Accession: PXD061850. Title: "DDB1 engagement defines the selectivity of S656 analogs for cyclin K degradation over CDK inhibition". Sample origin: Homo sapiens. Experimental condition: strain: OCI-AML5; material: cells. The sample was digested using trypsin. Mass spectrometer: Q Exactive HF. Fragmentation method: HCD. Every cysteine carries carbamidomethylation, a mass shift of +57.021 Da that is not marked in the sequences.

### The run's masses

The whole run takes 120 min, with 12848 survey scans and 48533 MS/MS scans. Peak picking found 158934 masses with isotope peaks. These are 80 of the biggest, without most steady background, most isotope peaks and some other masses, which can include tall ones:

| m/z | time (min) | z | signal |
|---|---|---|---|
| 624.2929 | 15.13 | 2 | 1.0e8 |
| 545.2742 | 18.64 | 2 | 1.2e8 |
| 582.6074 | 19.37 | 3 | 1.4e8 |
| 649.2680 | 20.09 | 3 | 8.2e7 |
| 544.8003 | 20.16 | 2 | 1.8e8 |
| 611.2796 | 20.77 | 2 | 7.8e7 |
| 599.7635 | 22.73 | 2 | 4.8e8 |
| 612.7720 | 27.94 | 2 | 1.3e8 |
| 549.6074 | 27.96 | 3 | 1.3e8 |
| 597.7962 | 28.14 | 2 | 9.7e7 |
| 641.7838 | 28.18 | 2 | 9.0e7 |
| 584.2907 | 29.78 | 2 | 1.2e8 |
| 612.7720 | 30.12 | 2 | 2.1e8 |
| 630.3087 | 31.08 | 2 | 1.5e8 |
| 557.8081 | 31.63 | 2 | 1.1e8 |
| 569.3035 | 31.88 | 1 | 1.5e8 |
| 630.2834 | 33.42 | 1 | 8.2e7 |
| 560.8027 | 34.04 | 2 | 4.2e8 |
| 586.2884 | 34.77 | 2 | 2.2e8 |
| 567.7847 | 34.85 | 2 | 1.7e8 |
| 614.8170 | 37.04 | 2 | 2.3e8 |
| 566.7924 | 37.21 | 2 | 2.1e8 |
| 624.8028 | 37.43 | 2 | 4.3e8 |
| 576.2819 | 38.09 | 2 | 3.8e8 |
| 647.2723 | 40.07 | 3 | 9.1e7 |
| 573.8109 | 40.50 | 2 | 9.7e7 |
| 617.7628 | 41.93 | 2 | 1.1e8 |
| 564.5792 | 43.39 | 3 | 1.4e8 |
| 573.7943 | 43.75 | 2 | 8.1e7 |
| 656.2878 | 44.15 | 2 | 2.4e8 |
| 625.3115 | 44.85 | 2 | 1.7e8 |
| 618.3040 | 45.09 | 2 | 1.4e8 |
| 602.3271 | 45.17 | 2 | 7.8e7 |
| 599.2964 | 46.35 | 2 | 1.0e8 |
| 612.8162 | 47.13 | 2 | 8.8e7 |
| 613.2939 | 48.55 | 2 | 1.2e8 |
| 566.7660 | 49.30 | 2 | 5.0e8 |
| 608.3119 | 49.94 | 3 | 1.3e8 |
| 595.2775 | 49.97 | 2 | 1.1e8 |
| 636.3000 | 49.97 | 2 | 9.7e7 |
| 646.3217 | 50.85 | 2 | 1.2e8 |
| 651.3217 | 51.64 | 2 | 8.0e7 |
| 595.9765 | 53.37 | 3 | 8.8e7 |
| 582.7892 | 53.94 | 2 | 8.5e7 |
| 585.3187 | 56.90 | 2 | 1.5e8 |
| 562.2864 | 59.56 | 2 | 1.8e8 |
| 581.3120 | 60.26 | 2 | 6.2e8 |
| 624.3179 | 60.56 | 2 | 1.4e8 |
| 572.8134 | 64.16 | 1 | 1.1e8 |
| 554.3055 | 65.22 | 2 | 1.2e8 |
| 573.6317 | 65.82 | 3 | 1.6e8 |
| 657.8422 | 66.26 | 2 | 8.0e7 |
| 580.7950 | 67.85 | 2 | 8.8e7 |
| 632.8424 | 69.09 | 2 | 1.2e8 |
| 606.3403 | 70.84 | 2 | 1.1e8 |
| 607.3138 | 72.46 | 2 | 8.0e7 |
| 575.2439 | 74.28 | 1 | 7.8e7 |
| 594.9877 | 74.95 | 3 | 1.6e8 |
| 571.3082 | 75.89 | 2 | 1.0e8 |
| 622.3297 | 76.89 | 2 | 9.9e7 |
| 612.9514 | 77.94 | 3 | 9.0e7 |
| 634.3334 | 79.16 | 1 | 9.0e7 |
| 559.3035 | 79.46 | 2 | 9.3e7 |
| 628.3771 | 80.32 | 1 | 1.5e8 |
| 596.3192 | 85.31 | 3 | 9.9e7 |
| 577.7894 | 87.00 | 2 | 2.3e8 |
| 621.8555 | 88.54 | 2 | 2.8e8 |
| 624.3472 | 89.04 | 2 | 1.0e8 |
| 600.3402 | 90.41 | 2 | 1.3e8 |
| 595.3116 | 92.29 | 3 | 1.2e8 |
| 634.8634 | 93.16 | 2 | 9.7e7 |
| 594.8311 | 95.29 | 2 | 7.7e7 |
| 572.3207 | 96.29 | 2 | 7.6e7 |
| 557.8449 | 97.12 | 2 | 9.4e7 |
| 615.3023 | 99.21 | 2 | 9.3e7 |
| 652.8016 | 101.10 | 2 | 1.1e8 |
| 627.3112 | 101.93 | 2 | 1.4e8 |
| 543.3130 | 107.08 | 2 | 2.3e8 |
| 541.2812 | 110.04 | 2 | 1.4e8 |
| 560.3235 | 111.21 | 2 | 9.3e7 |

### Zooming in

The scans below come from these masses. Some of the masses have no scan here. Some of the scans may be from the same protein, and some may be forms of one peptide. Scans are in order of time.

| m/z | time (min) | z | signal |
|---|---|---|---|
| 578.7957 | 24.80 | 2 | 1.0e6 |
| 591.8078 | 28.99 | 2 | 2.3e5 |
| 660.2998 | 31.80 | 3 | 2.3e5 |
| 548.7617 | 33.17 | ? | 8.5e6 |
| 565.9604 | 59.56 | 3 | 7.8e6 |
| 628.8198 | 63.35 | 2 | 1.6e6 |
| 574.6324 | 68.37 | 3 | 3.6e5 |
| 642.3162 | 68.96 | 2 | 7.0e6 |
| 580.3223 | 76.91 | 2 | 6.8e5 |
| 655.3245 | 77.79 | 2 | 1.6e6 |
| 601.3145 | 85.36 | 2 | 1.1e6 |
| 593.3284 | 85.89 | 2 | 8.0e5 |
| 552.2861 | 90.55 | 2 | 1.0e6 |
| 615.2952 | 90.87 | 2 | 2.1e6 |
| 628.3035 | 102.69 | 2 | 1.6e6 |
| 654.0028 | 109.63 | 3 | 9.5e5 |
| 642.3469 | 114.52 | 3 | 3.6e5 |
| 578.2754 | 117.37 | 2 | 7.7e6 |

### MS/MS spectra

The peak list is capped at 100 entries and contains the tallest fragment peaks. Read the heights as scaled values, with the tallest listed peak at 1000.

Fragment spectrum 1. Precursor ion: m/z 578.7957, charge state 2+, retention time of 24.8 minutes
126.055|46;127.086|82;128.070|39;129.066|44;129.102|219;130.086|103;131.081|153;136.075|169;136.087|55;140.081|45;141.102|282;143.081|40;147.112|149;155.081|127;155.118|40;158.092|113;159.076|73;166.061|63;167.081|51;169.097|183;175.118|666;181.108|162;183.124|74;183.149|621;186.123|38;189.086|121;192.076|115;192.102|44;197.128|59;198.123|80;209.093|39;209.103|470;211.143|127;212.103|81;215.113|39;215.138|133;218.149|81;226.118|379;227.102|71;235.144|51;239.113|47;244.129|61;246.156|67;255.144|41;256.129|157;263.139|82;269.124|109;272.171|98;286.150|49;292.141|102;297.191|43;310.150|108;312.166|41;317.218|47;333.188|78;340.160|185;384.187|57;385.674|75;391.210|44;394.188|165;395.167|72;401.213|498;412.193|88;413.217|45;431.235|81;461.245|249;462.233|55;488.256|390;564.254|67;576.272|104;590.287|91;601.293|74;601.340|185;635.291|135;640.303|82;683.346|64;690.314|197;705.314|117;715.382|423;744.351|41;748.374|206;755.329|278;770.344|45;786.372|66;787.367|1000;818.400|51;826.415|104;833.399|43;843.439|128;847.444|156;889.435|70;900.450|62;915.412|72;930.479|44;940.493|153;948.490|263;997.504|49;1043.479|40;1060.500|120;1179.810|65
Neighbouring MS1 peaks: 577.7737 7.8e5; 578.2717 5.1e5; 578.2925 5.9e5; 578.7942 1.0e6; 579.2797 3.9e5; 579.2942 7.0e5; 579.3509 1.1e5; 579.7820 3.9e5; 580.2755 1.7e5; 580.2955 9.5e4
Putative peptide: AHTVLAASCAR, 99%
Source protein: Protein THEM6 (THEM6, Q8WUY1)
Annotated peaks: 175.118 (y1); 246.156 (y2); 564.254 (y5); 635.291 (y6); 748.374 (y7); 847.444 (y8); 948.490 (y9); 209.103 (b2); 310.150 (b3); 158.092 (y1-NH3); 930.479 (y9-H2O); 292.141 (b3-H2O); 391.210 (b4-H2O); 181.108 (a2)
Looks chimeric with: SAPLPNDSQAR, charge 2, m/z 578.29; its peaks: 159.076 (b2); 256.129 (b3); 461.245 (y4); 576.272 (y5); 690.314 (y6); 787.367 (y7); 900.450 (y8); 997.504 (y9)

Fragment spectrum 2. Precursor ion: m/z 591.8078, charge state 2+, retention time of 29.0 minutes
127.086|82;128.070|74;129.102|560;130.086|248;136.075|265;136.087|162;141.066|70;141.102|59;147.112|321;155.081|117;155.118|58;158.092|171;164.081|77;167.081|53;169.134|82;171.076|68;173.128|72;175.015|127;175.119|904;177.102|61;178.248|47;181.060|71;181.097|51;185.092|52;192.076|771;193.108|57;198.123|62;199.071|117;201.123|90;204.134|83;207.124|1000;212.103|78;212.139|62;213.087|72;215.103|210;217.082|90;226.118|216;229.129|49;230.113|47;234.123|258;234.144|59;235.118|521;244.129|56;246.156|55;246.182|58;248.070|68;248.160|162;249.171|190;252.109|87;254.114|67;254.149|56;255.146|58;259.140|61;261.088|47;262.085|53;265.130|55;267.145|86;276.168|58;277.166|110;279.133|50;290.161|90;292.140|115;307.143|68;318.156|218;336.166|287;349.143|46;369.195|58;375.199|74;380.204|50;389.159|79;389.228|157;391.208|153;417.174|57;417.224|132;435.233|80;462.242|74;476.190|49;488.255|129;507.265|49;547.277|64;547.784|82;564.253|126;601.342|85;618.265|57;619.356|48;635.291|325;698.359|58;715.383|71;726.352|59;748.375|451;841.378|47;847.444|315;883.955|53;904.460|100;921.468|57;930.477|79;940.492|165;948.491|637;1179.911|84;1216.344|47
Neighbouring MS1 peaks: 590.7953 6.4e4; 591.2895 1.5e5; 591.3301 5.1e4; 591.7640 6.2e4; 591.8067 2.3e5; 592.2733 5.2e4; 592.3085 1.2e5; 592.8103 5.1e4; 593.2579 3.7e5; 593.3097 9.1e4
Against scan 1, the neutral mass is about 26.02 Da heavier. Shared peaks include scan 1's y1, y2, y5, y6, y7, y8 and y9. Moved by the same mass: that scan's b3 to 336.166.
Putative peptide: [Delta:H(2)C(2)]-AHTVLAASCAR, 90%
Source protein: Protein THEM6 (THEM6, Q8WUY1)
Annotated peaks: 175.119 (y1); 246.156 (y2); 564.253 (y5); 635.291 (y6); 748.375 (y7); 847.444 (y8); 948.491 (y9); 235.118 (b2); 336.166 (b3); 435.233 (b4); 619.356 (b6); 158.092 (y1-NH3); 229.129 (y2-NH3); 389.159 (y3-NH3); 476.190 (y4-NH3); 618.265 (y6-NH3); 930.477 (y9-H2O); 417.224 (b4-H2O); 601.342 (b6-H2O); 207.124 (a2); 173.128 (internal TV-CO); 201.123 (internal TV); 212.103 (internal AAS-H2O); 230.113 (internal AAS); 248.070 (internal SC)

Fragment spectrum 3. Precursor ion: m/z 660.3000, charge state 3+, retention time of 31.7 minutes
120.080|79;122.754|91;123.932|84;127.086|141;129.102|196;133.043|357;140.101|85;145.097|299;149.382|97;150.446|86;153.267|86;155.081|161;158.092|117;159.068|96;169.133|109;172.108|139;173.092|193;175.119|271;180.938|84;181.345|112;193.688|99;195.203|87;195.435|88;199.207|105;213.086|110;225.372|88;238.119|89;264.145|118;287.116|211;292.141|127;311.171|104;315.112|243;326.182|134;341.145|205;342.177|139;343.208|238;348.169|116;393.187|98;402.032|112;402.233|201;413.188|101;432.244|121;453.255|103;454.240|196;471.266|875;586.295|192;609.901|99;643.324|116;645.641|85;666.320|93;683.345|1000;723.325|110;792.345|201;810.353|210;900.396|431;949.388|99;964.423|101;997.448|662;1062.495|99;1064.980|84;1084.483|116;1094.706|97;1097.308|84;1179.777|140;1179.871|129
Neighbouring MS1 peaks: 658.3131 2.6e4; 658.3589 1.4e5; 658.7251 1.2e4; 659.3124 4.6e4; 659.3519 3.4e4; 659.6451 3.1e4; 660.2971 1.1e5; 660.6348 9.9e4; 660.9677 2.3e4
Putative peptide: ATPGHTGCLSPGCPDQPAR, 99%
Source protein: PIDD1 alternative open reading frame protein (PIDD1, C0HMD6)
Annotated peaks: 175.119 (y1); 343.208 (y3); 172.108 (y3^2); 471.266 (y4); 586.295 (y5); 683.345 (y6); 342.177 (y6^2); 900.396 (y8); 997.448 (y9); 1084.483 (y10); 173.092 (b2); 158.092 (y1-NH3); 326.182 (y3-NH3); 453.255 (y4-H2O); 454.240 (y4-NH3); 666.320 (y6-NH3); 413.188 (y7-H2O^2); 155.081 (b2-H2O); 964.423 (b10-H2O); 145.097 (a2); 213.086 (internal PD); 292.141 (internal PGH); 315.112 (internal PGC); 341.145 (internal PDQ); 393.187 (internal TPGH); 133.043 (immonium C(cam))

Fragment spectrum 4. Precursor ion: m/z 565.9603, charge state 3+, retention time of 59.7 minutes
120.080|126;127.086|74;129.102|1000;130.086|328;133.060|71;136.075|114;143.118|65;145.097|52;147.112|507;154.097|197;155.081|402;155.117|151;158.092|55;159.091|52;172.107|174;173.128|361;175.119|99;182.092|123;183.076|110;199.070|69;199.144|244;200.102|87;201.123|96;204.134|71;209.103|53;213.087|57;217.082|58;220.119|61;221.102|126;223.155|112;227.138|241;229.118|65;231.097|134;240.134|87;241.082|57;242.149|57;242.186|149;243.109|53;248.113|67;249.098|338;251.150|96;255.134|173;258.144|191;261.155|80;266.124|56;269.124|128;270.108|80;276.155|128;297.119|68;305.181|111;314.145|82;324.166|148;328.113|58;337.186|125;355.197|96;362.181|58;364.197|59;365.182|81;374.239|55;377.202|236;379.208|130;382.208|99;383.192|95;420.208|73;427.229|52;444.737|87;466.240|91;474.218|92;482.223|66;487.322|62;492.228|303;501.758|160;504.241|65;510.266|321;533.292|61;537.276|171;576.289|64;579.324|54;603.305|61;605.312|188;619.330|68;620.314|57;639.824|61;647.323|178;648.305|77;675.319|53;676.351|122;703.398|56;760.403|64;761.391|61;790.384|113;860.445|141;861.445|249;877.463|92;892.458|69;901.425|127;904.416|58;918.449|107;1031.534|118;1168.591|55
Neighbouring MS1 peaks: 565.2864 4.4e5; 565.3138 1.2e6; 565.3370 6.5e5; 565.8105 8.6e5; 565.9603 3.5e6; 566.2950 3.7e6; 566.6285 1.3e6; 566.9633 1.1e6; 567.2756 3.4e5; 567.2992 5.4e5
Putative peptide: QASIQHIQNAIDTEK, 99%
Source protein: ATP synthase peripheral stalk subunit b, mitochondrial (ATP5PB, P24539)
Annotated peaks: 147.112 (y1); 276.155 (y2); 377.202 (y3); 492.228 (y4); 605.312 (y5); 676.351 (y6); 790.384 (y7); 918.449 (y8); 1031.534 (y9); 1168.591 (y10); 200.102 (b2); 129.102 (y1-H2O); 130.086 (y1-NH3); 258.144 (y2-H2O); 474.218 (y4-H2O); 901.425 (y8-NH3); 576.289 (y10-NH3^2); 639.824 (y11-H2O^2); 182.092 (b2-H2O); 183.076 (b2-NH3); 269.124 (b3-H2O); 270.108 (b3-NH3); 382.208 (b4-H2O); 383.192 (b4-NH3); 510.266 (b5-H2O); 647.323 (b6-H2O); 648.305 (b6-NH3); 324.166 (b6-H2O^2); 760.403 (b7-H2O); 761.391 (b7-NH3); 444.737 (b8-H2O^2); 501.758 (b9-H2O^2); 537.276 (b10-H2O^2); 172.107 (a2); 314.145 (internal QNA); 379.208 (internal IQH); 427.229 (internal IQNA); 466.240 (internal SIQH)

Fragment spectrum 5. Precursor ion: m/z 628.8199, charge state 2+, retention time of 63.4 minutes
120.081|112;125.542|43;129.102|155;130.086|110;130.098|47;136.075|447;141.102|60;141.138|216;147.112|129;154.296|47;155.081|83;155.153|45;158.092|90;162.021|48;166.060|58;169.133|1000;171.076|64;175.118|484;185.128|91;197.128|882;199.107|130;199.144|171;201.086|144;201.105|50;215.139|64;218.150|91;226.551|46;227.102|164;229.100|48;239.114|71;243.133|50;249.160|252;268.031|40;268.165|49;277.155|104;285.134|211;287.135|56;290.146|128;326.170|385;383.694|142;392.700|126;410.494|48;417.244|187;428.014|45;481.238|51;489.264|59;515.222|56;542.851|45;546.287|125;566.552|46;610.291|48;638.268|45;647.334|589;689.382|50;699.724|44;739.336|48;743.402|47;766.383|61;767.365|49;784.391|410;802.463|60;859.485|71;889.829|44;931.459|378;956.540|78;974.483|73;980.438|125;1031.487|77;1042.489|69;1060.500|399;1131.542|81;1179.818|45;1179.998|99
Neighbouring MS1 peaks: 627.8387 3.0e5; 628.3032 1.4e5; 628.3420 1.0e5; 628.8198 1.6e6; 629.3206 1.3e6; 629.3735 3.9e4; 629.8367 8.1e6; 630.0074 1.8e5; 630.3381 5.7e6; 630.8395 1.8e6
Putative peptide: [Delta:H(2)C(2)]-VAEFHTELER, 90%
Source protein: 26S proteasome non-ATPase regulatory subunit 8 (PSMD8, P48556)
Annotated peaks: 175.118 (y1); 417.244 (y3); 546.287 (y4); 647.334 (y5); 784.391 (y6); 392.700 (y6^2); 931.459 (y7); 1060.500 (y8); 1131.542 (y9); 197.128 (b2); 326.170 (b3); 610.291 (b5); 158.092 (y1-NH3); 287.135 (y2-NH3); 766.383 (y6-H2O); 767.365 (y6-NH3); 383.694 (y6-H2O^2); 1042.489 (y8-H2O); 169.133 (a2); 201.086 (internal AE); 215.139 (internal EL-CO); 239.114 (internal HT); 243.133 (internal EL); 285.134 (internal FH); 481.238 (internal HTEL); 515.222 (internal EFHT); 120.081 (immonium F)

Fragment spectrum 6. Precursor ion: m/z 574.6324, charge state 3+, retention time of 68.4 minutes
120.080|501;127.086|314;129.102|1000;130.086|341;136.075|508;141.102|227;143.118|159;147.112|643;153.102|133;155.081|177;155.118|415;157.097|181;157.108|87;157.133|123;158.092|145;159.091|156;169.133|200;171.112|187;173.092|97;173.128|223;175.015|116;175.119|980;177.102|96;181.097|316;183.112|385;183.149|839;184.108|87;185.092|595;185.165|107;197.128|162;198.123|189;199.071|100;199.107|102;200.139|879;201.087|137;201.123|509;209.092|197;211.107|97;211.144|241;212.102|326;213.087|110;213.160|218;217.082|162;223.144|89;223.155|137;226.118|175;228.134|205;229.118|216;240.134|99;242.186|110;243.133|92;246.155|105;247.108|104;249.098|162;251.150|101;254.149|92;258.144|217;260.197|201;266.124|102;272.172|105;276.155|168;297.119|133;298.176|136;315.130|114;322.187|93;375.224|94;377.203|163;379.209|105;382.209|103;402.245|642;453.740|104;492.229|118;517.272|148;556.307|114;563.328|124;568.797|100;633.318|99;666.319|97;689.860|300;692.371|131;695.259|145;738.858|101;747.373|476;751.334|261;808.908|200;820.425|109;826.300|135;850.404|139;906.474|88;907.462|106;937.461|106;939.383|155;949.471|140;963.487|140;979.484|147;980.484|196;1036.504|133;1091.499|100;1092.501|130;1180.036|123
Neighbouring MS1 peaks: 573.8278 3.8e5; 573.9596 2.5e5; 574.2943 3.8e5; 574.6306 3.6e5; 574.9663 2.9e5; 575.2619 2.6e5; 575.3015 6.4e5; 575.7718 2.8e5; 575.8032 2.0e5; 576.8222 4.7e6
Putative peptide: [Delta:H(2)C(2)]-QASIQHIQNAIDTEK, 40%
Source protein: ATP synthase peripheral stalk subunit b, mitochondrial (ATP5PB, P24539), if the peptide is right
Annotated peaks: 147.112 (y1); 276.155 (y2); 377.203 (y3); 492.229 (y4); 155.081 (b1); 226.118 (b2); 129.102 (y1-H2O); 130.086 (y1-NH3); 258.144 (y2-H2O); 209.092 (b2-NH3); 127.086 (a1); 198.123 (a2)

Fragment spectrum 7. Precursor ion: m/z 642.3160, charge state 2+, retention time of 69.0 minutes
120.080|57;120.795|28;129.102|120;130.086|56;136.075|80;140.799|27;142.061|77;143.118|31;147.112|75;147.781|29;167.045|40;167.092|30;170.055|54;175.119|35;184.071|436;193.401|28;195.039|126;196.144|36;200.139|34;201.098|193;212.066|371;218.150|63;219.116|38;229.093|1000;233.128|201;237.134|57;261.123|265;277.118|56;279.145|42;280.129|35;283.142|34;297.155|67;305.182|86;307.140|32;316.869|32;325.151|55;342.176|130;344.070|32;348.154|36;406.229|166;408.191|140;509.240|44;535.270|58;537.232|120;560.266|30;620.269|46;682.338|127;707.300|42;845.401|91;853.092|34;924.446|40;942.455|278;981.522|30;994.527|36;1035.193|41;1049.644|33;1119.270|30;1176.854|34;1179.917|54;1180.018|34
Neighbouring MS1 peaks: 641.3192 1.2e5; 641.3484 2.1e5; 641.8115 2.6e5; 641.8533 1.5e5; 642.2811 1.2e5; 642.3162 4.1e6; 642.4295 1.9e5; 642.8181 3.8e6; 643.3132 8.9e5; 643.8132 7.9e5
Putative peptide: NNIPYFETSAK, 99%
Source protein: Ras-related protein Rab-7a (RAB7A, P51149)
Annotated peaks: 147.112 (y1); 218.150 (y2); 305.182 (y3); 406.229 (y4); 535.270 (y5); 682.338 (y6); 845.401 (y7); 942.455 (y8); 229.093 (b2); 342.176 (b3); 129.102 (y1-H2O); 130.086 (y1-NH3); 200.139 (y2-H2O); 924.446 (y8-H2O); 212.066 (b2-NH3); 325.151 (b3-NH3); 201.098 (a2); 233.128 (internal PY-CO); 261.123 (internal PY); 277.118 (internal FE); 408.191 (internal PYF); 537.232 (internal PYFE); 120.080 (immonium F); 136.075 (immonium Y)

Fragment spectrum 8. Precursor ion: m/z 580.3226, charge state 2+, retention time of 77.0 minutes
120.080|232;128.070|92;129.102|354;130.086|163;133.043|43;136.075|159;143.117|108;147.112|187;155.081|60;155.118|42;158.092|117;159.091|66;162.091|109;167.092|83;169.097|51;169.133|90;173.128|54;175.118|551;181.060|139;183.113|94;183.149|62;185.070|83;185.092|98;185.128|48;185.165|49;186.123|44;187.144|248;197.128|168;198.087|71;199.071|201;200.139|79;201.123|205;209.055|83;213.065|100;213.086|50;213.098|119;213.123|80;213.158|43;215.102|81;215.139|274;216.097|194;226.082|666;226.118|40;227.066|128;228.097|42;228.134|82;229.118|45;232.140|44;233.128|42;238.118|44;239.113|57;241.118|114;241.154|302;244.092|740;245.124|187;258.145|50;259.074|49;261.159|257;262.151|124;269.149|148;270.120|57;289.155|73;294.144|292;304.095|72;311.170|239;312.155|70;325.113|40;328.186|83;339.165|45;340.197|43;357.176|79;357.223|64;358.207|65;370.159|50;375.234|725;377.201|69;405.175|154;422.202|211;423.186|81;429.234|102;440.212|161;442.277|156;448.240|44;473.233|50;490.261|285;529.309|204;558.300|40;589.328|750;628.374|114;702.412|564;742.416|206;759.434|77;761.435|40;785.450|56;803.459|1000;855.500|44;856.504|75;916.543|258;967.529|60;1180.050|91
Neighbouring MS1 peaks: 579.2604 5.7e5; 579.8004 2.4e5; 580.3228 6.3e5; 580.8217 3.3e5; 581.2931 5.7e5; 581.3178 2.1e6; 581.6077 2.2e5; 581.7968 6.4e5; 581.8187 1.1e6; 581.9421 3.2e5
Putative peptide: ENITIVDISR, 99%
Source protein: Transmembrane protein 126A (TMEM126A, Q9H061)
Annotated peaks: 175.118 (y1); 262.151 (y2); 375.234 (y3); 490.261 (y4); 589.328 (y5); 702.412 (y6); 803.459 (y7); 916.543 (y8); 244.092 (b2); 357.176 (b3); 158.092 (y1-NH3); 245.124 (y2-NH3); 357.223 (y3-H2O); 358.207 (y3-NH3); 473.233 (y4-NH3); 785.450 (y7-H2O); 226.082 (b2-H2O); 227.066 (b2-NH3); 339.165 (b3-H2O); 440.212 (b4-H2O); 216.097 (a2); 173.128 (internal IS-CO); 183.113 (internal IS-H2O); 185.165 (internal IV-CO); 187.144 (internal IT-CO); 197.128 (internal IT-H2O); 200.139 (internal NI-CO); 201.123 (internal IS); 213.158 (internal IV); 215.102 (internal VD); 215.139 (internal IT); 228.134 (internal NI); 229.118 (internal DI); 328.186 (internal IVD); 429.234 (internal TIVD)

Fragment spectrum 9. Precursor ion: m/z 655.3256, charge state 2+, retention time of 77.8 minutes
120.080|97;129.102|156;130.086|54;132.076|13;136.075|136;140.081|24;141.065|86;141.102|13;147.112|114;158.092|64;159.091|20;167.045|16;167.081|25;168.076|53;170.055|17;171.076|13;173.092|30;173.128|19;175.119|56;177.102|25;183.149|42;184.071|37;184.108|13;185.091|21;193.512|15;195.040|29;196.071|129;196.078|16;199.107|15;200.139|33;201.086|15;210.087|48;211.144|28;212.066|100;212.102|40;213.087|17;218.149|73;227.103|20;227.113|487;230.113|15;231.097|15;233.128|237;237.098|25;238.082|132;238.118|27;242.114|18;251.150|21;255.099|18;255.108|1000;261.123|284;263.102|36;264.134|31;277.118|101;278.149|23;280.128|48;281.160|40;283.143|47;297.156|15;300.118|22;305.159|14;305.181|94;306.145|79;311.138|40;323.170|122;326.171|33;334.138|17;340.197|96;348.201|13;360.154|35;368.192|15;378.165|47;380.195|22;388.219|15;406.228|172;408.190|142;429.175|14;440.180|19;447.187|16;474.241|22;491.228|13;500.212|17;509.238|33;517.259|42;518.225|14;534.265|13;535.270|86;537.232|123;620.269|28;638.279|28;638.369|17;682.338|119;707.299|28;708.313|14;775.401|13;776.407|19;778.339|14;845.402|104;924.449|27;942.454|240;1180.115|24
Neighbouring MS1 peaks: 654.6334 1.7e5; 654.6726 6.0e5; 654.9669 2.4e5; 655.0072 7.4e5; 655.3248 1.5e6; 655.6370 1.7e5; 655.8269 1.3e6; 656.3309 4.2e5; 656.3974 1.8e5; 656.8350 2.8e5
Compared with scan 7, the neutral mass is about 26.02 Da heavier. Recurring here: that scan's y1, y2, y3, y4, y5, y6, y7 and y8. Shifted by that mass: scan 7's b2 to 255.108, b3 to 368.192.
Putative peptide: [Delta:H(2)C(2)]-NNIPYFETSAK, 85%
Source protein: Ras-related protein Rab-7a (RAB7A, P51149)
Annotated peaks: 147.112 (y1); 218.149 (y2); 305.181 (y3); 406.228 (y4); 535.270 (y5); 682.338 (y6); 845.402 (y7); 942.454 (y8); 141.065 (b1); 255.108 (b2); 368.192 (b3); 129.102 (y1-H2O); 130.086 (y1-NH3); 200.139 (y2-H2O); 388.219 (y4-H2O); 517.259 (y5-H2O); 924.449 (y8-H2O); 237.098 (b2-H2O); 238.082 (b2-NH3); 227.113 (a2); 340.197 (a3); 183.149 (internal IP-CO); 211.144 (internal IP); 213.087 (internal ET-H2O); 231.097 (internal ET); 233.128 (internal PY-CO); 261.123 (internal PY); 277.118 (internal FE); 283.143 (internal YF-CO); 311.138 (internal YF); 360.154 (internal FET-H2O); 378.165 (internal FET); 408.190 (internal PYF); 440.180 (internal YFE); 537.232 (internal PYFE); 638.279 (internal PYFET); 120.080 (immonium F); 136.075 (immonium Y)

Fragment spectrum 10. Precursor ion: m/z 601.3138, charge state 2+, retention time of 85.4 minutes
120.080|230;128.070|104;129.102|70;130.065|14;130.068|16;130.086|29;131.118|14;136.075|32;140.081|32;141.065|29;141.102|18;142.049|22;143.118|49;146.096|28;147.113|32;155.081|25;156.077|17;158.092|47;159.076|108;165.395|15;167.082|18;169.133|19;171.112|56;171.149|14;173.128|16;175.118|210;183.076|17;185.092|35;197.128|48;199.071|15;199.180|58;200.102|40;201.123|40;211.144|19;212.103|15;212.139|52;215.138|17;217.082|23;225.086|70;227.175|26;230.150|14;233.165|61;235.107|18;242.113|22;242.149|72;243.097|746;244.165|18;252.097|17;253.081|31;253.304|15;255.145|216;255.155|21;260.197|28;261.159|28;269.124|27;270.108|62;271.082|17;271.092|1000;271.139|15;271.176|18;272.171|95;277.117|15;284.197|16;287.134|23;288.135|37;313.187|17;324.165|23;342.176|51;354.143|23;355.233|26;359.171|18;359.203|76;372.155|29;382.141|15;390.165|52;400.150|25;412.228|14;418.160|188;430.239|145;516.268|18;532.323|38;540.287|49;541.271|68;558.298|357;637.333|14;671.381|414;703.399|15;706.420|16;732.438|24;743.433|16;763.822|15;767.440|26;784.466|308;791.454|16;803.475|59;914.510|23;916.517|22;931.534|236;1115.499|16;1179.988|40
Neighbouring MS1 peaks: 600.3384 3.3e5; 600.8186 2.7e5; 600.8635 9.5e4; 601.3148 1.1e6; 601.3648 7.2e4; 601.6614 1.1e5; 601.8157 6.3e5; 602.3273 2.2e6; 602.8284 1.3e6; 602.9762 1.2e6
Putative peptide: [Delta:H(2)C(2)]-DEFLIQASPR, 85%
Source protein: Ras-related protein Rab-7a (RAB7A, P51149)
Annotated peaks: 175.118 (y1); 272.171 (y2); 359.203 (y3); 430.239 (y4); 558.298 (y5); 671.381 (y6); 784.466 (y7); 931.534 (y8); 142.049 (b1); 271.092 (b2); 418.160 (b3); 158.092 (y1-NH3); 255.145 (y2-NH3); 342.176 (y3-NH3); 412.228 (y4-H2O); 540.287 (y5-H2O); 541.271 (y5-NH3); 271.139 (y5-NH3^2); 767.440 (y7-NH3); 914.510 (y8-NH3); 253.081 (b2-H2O); 400.150 (b3-H2O); 243.097 (a2); 390.165 (a3); 141.065 (internal AS-H2O); 159.076 (internal AS); 167.082 (internal SP-H2O); 185.092 (internal SP); 199.180 (internal LI-CO); 200.102 (internal QA); 227.175 (internal LI); 233.165 (internal FL-CO); 242.149 (internal IQ); 261.159 (internal FL); 269.124 (internal QAS-H2O); 277.117 (internal EF); 287.134 (internal QAS); 313.187 (internal IQA); 355.233 (internal LIQ); 120.080 (immonium F)

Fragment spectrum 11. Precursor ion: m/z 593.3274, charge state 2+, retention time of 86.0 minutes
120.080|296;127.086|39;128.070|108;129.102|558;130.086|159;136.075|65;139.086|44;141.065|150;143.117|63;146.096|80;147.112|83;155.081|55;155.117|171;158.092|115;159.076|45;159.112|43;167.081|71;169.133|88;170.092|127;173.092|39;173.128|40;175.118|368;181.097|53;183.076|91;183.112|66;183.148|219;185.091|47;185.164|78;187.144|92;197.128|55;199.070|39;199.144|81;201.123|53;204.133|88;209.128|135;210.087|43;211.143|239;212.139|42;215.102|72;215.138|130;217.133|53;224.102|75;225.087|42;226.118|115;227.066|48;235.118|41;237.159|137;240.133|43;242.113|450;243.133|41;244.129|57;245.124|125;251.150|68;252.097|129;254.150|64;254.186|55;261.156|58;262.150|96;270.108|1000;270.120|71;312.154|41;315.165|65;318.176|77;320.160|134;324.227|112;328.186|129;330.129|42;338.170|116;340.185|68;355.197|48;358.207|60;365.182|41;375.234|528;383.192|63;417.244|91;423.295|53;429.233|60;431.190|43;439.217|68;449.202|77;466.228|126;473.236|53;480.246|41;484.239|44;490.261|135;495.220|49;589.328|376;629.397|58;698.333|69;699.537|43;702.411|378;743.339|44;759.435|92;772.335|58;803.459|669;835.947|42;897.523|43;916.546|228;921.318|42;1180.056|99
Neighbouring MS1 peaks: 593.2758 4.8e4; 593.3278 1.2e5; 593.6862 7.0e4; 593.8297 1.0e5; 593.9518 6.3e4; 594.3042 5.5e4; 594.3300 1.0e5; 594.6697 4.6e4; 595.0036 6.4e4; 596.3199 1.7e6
Against scan 8, the neutral mass is about 26.01 Da heavier. The peaks in common include that scan's y1, y2, y3, y4, y5, y6, y7 and y8. Moved by the same mass: scan 8's b2 to 270.108, b3 to 383.192.
Putative peptide: [Delta:H(2)C(2)]-ENITIVDISR, 85%
Source protein: Transmembrane protein 126A (TMEM126A, Q9H061)
Annotated peaks: 175.118 (y1); 262.150 (y2); 375.234 (y3); 490.261 (y4); 589.328 (y5); 702.411 (y6); 803.459 (y7); 916.546 (y8); 270.108 (b2); 383.192 (b3); 484.239 (b4); 158.092 (y1-NH3); 245.124 (y2-NH3); 358.207 (y3-NH3); 473.236 (y4-NH3); 252.097 (b2-H2O); 365.182 (b3-H2O); 466.228 (b4-H2O); 128.070 (a1); 242.113 (a2); 355.197 (a3); 173.128 (internal IS-CO); 183.112 (internal IS-H2O); 187.144 (internal IT-CO); 197.128 (internal IT-H2O); 201.123 (internal IS); 215.102 (internal VD); 215.138 (internal IT); 328.186 (internal IVD); 429.233 (internal TIVD)

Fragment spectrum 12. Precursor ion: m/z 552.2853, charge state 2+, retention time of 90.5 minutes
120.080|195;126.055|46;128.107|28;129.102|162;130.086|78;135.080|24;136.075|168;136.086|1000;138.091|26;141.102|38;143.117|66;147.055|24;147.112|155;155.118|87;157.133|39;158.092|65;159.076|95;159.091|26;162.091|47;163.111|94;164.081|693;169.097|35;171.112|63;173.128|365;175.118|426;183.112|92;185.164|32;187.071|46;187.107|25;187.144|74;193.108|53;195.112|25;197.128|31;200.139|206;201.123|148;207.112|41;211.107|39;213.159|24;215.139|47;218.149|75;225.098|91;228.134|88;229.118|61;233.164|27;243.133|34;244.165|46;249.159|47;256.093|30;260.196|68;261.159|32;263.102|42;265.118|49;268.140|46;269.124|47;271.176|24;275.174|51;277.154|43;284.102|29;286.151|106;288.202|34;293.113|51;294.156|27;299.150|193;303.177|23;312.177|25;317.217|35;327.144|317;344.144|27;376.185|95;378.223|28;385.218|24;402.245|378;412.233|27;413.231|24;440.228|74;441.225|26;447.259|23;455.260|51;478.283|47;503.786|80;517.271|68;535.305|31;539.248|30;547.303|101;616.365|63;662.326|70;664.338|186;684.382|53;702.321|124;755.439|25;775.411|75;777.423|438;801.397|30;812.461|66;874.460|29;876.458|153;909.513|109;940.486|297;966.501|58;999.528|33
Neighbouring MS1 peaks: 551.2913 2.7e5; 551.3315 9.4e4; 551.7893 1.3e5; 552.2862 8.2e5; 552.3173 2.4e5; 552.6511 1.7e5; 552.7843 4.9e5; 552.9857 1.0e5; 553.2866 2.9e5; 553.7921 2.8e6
Putative peptide: [Delta:H(2)C(2)]-HYLFDVQR, 85%
Source protein: ATP synthase peripheral stalk subunit b, mitochondrial (ATP5PB, P24539)
Annotated peaks: 175.118 (y1); 303.177 (y2); 402.245 (y3); 517.271 (y4); 664.338 (y5); 777.423 (y6); 940.486 (y7); 164.081 (b1); 327.144 (b2); 440.228 (b3); 702.321 (b5); 801.397 (b6); 158.092 (y1-NH3); 286.151 (y2-NH3); 385.218 (y3-NH3); 136.086 (a1); 299.150 (a2); 412.233 (a3); 200.139 (internal VQ-CO); 228.134 (internal VQ); 233.164 (internal LF-CO); 249.159 (internal YL-CO); 261.159 (internal LF); 263.102 (internal FD); 277.154 (internal YL); 376.185 (internal LFD); 539.248 (internal YLFD); 120.080 (immonium F); 136.075 (immonium Y)

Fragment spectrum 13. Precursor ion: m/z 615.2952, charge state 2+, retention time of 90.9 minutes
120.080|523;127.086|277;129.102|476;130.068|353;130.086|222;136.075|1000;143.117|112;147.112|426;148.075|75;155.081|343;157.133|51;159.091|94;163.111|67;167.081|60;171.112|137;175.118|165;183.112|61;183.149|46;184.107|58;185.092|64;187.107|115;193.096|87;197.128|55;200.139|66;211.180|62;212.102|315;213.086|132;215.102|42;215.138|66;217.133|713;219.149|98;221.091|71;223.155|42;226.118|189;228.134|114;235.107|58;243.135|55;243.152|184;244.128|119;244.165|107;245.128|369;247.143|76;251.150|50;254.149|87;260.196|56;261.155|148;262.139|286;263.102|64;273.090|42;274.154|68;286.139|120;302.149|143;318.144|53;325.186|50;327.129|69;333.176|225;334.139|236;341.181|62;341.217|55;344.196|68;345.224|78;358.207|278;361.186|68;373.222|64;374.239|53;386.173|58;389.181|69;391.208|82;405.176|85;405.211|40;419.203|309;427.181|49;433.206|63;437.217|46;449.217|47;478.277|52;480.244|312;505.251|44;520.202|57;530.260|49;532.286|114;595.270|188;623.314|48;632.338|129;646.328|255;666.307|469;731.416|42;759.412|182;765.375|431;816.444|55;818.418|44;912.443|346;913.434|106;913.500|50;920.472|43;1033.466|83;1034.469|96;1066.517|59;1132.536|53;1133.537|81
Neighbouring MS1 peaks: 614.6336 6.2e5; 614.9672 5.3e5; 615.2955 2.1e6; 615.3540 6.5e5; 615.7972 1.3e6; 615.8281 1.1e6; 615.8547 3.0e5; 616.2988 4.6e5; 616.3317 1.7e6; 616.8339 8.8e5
Putative peptide: YGPFVADFADK, 99%
Source protein: ATP synthase peripheral stalk subunit b, mitochondrial (ATP5PB, P24539)
Annotated peaks: 147.112 (y1); 262.139 (y2); 333.176 (y3); 480.244 (y4); 595.270 (y5); 666.307 (y6); 765.375 (y7); 912.443 (y8); 505.251 (y9^2); 1066.517 (y10); 221.091 (b2); 318.144 (b3); 129.102 (y1-H2O); 130.086 (y1-NH3); 244.128 (y2-H2O); 193.096 (a2); 286.139 (internal VAD); 302.149 (internal GPF); 334.139 (internal ADF); 344.196 (internal PFV); 405.176 (internal ADFA); 433.206 (internal FVAD); 530.260 (internal PFVAD); 120.080 (immonium F); 136.075 (immonium Y)

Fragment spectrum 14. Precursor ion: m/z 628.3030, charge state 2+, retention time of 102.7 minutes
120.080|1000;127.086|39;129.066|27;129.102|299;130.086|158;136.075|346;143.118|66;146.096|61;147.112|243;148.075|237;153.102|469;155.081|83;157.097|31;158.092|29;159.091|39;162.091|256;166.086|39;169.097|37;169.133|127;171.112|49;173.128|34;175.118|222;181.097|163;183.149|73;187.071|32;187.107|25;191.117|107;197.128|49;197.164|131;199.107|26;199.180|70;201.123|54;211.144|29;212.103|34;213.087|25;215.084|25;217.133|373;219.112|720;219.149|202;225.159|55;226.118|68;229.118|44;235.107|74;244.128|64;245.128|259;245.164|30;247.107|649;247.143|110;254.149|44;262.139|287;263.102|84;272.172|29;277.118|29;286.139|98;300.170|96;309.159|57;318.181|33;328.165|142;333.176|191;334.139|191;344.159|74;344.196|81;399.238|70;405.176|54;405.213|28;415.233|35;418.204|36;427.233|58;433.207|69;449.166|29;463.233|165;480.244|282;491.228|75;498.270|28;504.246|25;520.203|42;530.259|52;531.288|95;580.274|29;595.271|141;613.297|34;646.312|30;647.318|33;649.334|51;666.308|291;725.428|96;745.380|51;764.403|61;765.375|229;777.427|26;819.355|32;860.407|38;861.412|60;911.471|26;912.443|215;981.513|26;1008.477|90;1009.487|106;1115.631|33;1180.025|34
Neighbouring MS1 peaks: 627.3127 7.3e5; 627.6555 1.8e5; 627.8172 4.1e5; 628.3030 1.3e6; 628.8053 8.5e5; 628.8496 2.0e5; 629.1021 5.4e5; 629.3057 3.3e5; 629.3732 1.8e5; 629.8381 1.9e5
Against scan 13, this peptide measures about 26.02 Da heavier. The peaks in common include that scan's y1, y2, y3, y4, y5, y6, y7 and y8. Shifted by that mass: scan 13's b2 to 247.107, b3 to 344.159.
Putative peptide: [Delta:H(2)C(2)]-YGPFVADFADK, 90%
Source protein: ATP synthase peripheral stalk subunit b, mitochondrial (ATP5PB, P24539)
Annotated peaks: 147.112 (y1); 262.139 (y2); 333.176 (y3); 480.244 (y4); 595.271 (y5); 666.308 (y6); 765.375 (y7); 912.443 (y8); 1009.487 (y9); 247.107 (b2); 344.159 (b3); 491.228 (b4); 129.102 (y1-H2O); 130.086 (y1-NH3); 244.128 (y2-H2O); 162.091 (a1); 219.112 (a2); 463.233 (a4); 127.086 (internal GP-CO); 143.118 (internal VA-CO); 155.081 (internal GP); 171.112 (internal VA); 187.071 (internal AD); 217.133 (internal PF-CO); 219.149 (internal FV-CO); 235.107 (internal DF-CO); 245.128 (internal PF); 247.143 (internal FV); 263.102 (internal DF); 286.139 (internal VAD); 318.181 (internal FVA); 334.139 (internal ADF); 344.196 (internal PFV); 405.176 (internal ADFA); 415.233 (internal PFVA); 433.207 (internal FVAD); 449.166 (internal DFAD); 530.259 (internal PFVAD); 120.080 (immonium F); 136.075 (immonium Y)

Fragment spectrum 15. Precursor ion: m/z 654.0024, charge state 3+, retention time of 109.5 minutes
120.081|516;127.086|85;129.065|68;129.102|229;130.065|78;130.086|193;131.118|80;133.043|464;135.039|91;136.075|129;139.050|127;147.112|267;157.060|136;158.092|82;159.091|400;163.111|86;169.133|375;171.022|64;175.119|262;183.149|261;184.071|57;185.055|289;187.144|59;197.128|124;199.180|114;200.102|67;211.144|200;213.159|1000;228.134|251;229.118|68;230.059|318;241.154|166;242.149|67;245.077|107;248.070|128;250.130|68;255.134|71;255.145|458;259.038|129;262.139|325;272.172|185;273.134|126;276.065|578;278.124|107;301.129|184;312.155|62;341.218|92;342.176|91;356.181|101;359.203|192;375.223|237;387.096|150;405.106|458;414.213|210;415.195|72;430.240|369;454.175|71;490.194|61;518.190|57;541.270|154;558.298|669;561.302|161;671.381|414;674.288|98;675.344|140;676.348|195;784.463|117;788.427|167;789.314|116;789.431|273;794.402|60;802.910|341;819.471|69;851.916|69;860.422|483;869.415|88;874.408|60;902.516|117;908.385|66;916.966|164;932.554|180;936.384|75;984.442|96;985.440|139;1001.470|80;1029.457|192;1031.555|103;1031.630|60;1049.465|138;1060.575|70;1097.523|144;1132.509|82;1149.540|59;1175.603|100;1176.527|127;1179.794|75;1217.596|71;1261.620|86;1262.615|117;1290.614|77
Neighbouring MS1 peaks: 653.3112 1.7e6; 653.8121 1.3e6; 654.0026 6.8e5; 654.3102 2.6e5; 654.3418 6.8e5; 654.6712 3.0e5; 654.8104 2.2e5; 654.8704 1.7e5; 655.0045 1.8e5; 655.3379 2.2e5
Against scan 10, this peptide measures about 758.37 Da heavier. Shared peaks include that scan's y1, y2, y3, y4, y5, y6 and y7. Shifted by that mass: scan 10's b2 to 1029.457 (b8 here), b3 to 1176.527 (b9 here).
Putative peptide: [Delta:H(2)C(2)]-TLDSWRDEFLIQASPR, 85%
Source protein: Ras-related protein Rab-7a (RAB7A, P51149)
Annotated peaks: 175.119 (y1); 272.172 (y2); 359.203 (y3); 430.240 (y4); 558.298 (y5); 671.381 (y6); 784.463 (y7); 1060.575 (y9); 1175.603 (y10); 802.910 (y13^2); 860.422 (y14^2); 916.966 (y15^2); 241.154 (b2); 356.181 (b3); 1029.457 (b8); 1176.527 (b9); 158.092 (y1-NH3); 255.145 (y2-NH3); 342.176 (y3-NH3); 541.270 (y5-NH3); 794.402 (y13-NH3^2); 851.916 (y14-NH3^2); 213.159 (a2); 1001.470 (a8); 120.081 (immonium F); 159.091 (immonium W)

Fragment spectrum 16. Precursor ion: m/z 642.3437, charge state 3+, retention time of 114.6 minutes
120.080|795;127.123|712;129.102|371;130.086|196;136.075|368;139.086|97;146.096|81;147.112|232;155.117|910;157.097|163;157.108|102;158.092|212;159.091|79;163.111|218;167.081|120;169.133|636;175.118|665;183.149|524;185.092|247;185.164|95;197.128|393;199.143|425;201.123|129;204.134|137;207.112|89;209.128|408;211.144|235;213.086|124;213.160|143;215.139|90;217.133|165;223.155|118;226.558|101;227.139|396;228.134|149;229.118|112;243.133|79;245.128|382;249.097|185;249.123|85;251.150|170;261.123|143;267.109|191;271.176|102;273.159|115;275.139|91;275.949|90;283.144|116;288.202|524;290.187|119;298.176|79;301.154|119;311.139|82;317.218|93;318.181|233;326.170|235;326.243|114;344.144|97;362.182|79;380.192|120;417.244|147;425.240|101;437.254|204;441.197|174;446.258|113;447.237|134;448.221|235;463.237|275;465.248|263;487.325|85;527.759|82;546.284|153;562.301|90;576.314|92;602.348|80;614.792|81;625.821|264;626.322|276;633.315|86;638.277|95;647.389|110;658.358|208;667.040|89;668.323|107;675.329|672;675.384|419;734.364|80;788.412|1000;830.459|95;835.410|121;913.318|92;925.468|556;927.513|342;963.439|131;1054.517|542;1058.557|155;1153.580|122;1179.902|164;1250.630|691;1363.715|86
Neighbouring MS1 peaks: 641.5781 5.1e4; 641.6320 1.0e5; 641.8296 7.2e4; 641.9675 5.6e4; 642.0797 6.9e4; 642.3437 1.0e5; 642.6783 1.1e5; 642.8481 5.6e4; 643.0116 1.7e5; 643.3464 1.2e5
Putative peptide: [Delta:H(2)C(2)]-KYFPIPVEHLEEEIR, 90%
Source protein: Receptor-type tyrosine-protein phosphatase epsilon (PTPRE, P23469)
Annotated peaks: 175.118 (y1); 288.202 (y2); 417.244 (y3); 209.128 (y3^2); 546.284 (y4); 675.329 (y5); 788.412 (y6); 925.468 (y7); 463.237 (y7^2); 1054.517 (y8); 527.759 (y8^2); 1153.580 (y9); 1250.630 (y10); 625.821 (y10^2); 1363.715 (y11); 155.117 (b1); 318.181 (b2); 465.248 (b3); 562.301 (b4); 675.384 (b5); 157.108 (y1-H2O); 158.092 (y1-NH3); 271.176 (y2-NH3); 301.154 (b2-NH3); 447.237 (b3-H2O); 448.221 (b3-NH3); 658.358 (b5-NH3); 127.123 (a1); 290.187 (a2); 437.254 (a3); 647.389 (a5); 169.133 (internal PV-CO); 183.149 (internal PI-CO); 197.128 (internal PV); 201.123 (internal VE-CO); 211.144 (internal PI); 215.139 (internal LE-CO); 217.133 (internal FP-CO); 223.155 (internal HL-CO); 229.118 (internal VE); 243.133 (internal LE); 245.128 (internal FP); 249.097 (internal EH-H2O); 251.150 (internal HL); 267.109 (internal EH); 283.144 (internal YF-CO); 311.139 (internal YF); 326.170 (internal PVE); 362.182 (internal EHL-H2O); 380.192 (internal EHL); 576.314 (internal PVEHL); 120.080 (immonium F); 136.075 (immonium Y); 626.322 (y10^2 isotope)

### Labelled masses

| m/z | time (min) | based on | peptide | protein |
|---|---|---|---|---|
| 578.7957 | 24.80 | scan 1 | AHTVLAASCAR | THEM6 |
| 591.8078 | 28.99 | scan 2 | [Delta:H(2)C(2)]-AHTVLAASCAR | THEM6 |
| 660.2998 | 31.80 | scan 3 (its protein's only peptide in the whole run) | ATPGHTGCLSPGCPDQPAR | PIDD1 (rests on one peptide) |
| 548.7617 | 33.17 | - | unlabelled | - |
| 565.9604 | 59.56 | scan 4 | QASIQHIQNAIDTEK | ATP5PB |
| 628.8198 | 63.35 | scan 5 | [Delta:H(2)C(2)]-VAEFHTELER | PSMD8 |
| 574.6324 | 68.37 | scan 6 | [Delta:H(2)C(2)]-QASIQHIQNAIDTEK (only a guess) | ATP5PB, if the peptide is right |
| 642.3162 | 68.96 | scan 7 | NNIPYFETSAK | RAB7A |
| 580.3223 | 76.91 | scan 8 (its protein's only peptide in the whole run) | ENITIVDISR | TMEM126A (rests on one peptide) |
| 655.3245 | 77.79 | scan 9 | [Delta:H(2)C(2)]-NNIPYFETSAK | RAB7A |
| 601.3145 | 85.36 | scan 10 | [Delta:H(2)C(2)]-DEFLIQASPR | RAB7A |
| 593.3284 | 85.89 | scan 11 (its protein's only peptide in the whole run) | [Delta:H(2)C(2)]-ENITIVDISR | TMEM126A (rests on one peptide) |
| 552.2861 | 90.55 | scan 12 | [Delta:H(2)C(2)]-HYLFDVQR | ATP5PB |
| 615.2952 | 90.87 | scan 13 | YGPFVADFADK | ATP5PB |
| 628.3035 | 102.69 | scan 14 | [Delta:H(2)C(2)]-YGPFVADFADK | ATP5PB |
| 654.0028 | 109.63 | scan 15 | [Delta:H(2)C(2)]-TLDSWRDEFLIQASPR | RAB7A |
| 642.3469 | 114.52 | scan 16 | [Delta:H(2)C(2)]-KYFPIPVEHLEEEIR | PTPRE |
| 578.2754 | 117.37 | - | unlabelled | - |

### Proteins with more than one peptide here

- Scans 4, 12, 13 and 14: 3 peptides of ATP synthase peripheral stalk subunit b, mitochondrial (ATP5PB, P24539). These scans cover residues 116-126, 140-154 and 164-171 of its 256 residues. Scan 6 may belong here too.
- Scans 7, 9, 10 and 15: 3 peptides of Ras-related protein Rab-7a (RAB7A, P51149). These scans cover residues 98-113 and 147-157 of its 207 residues.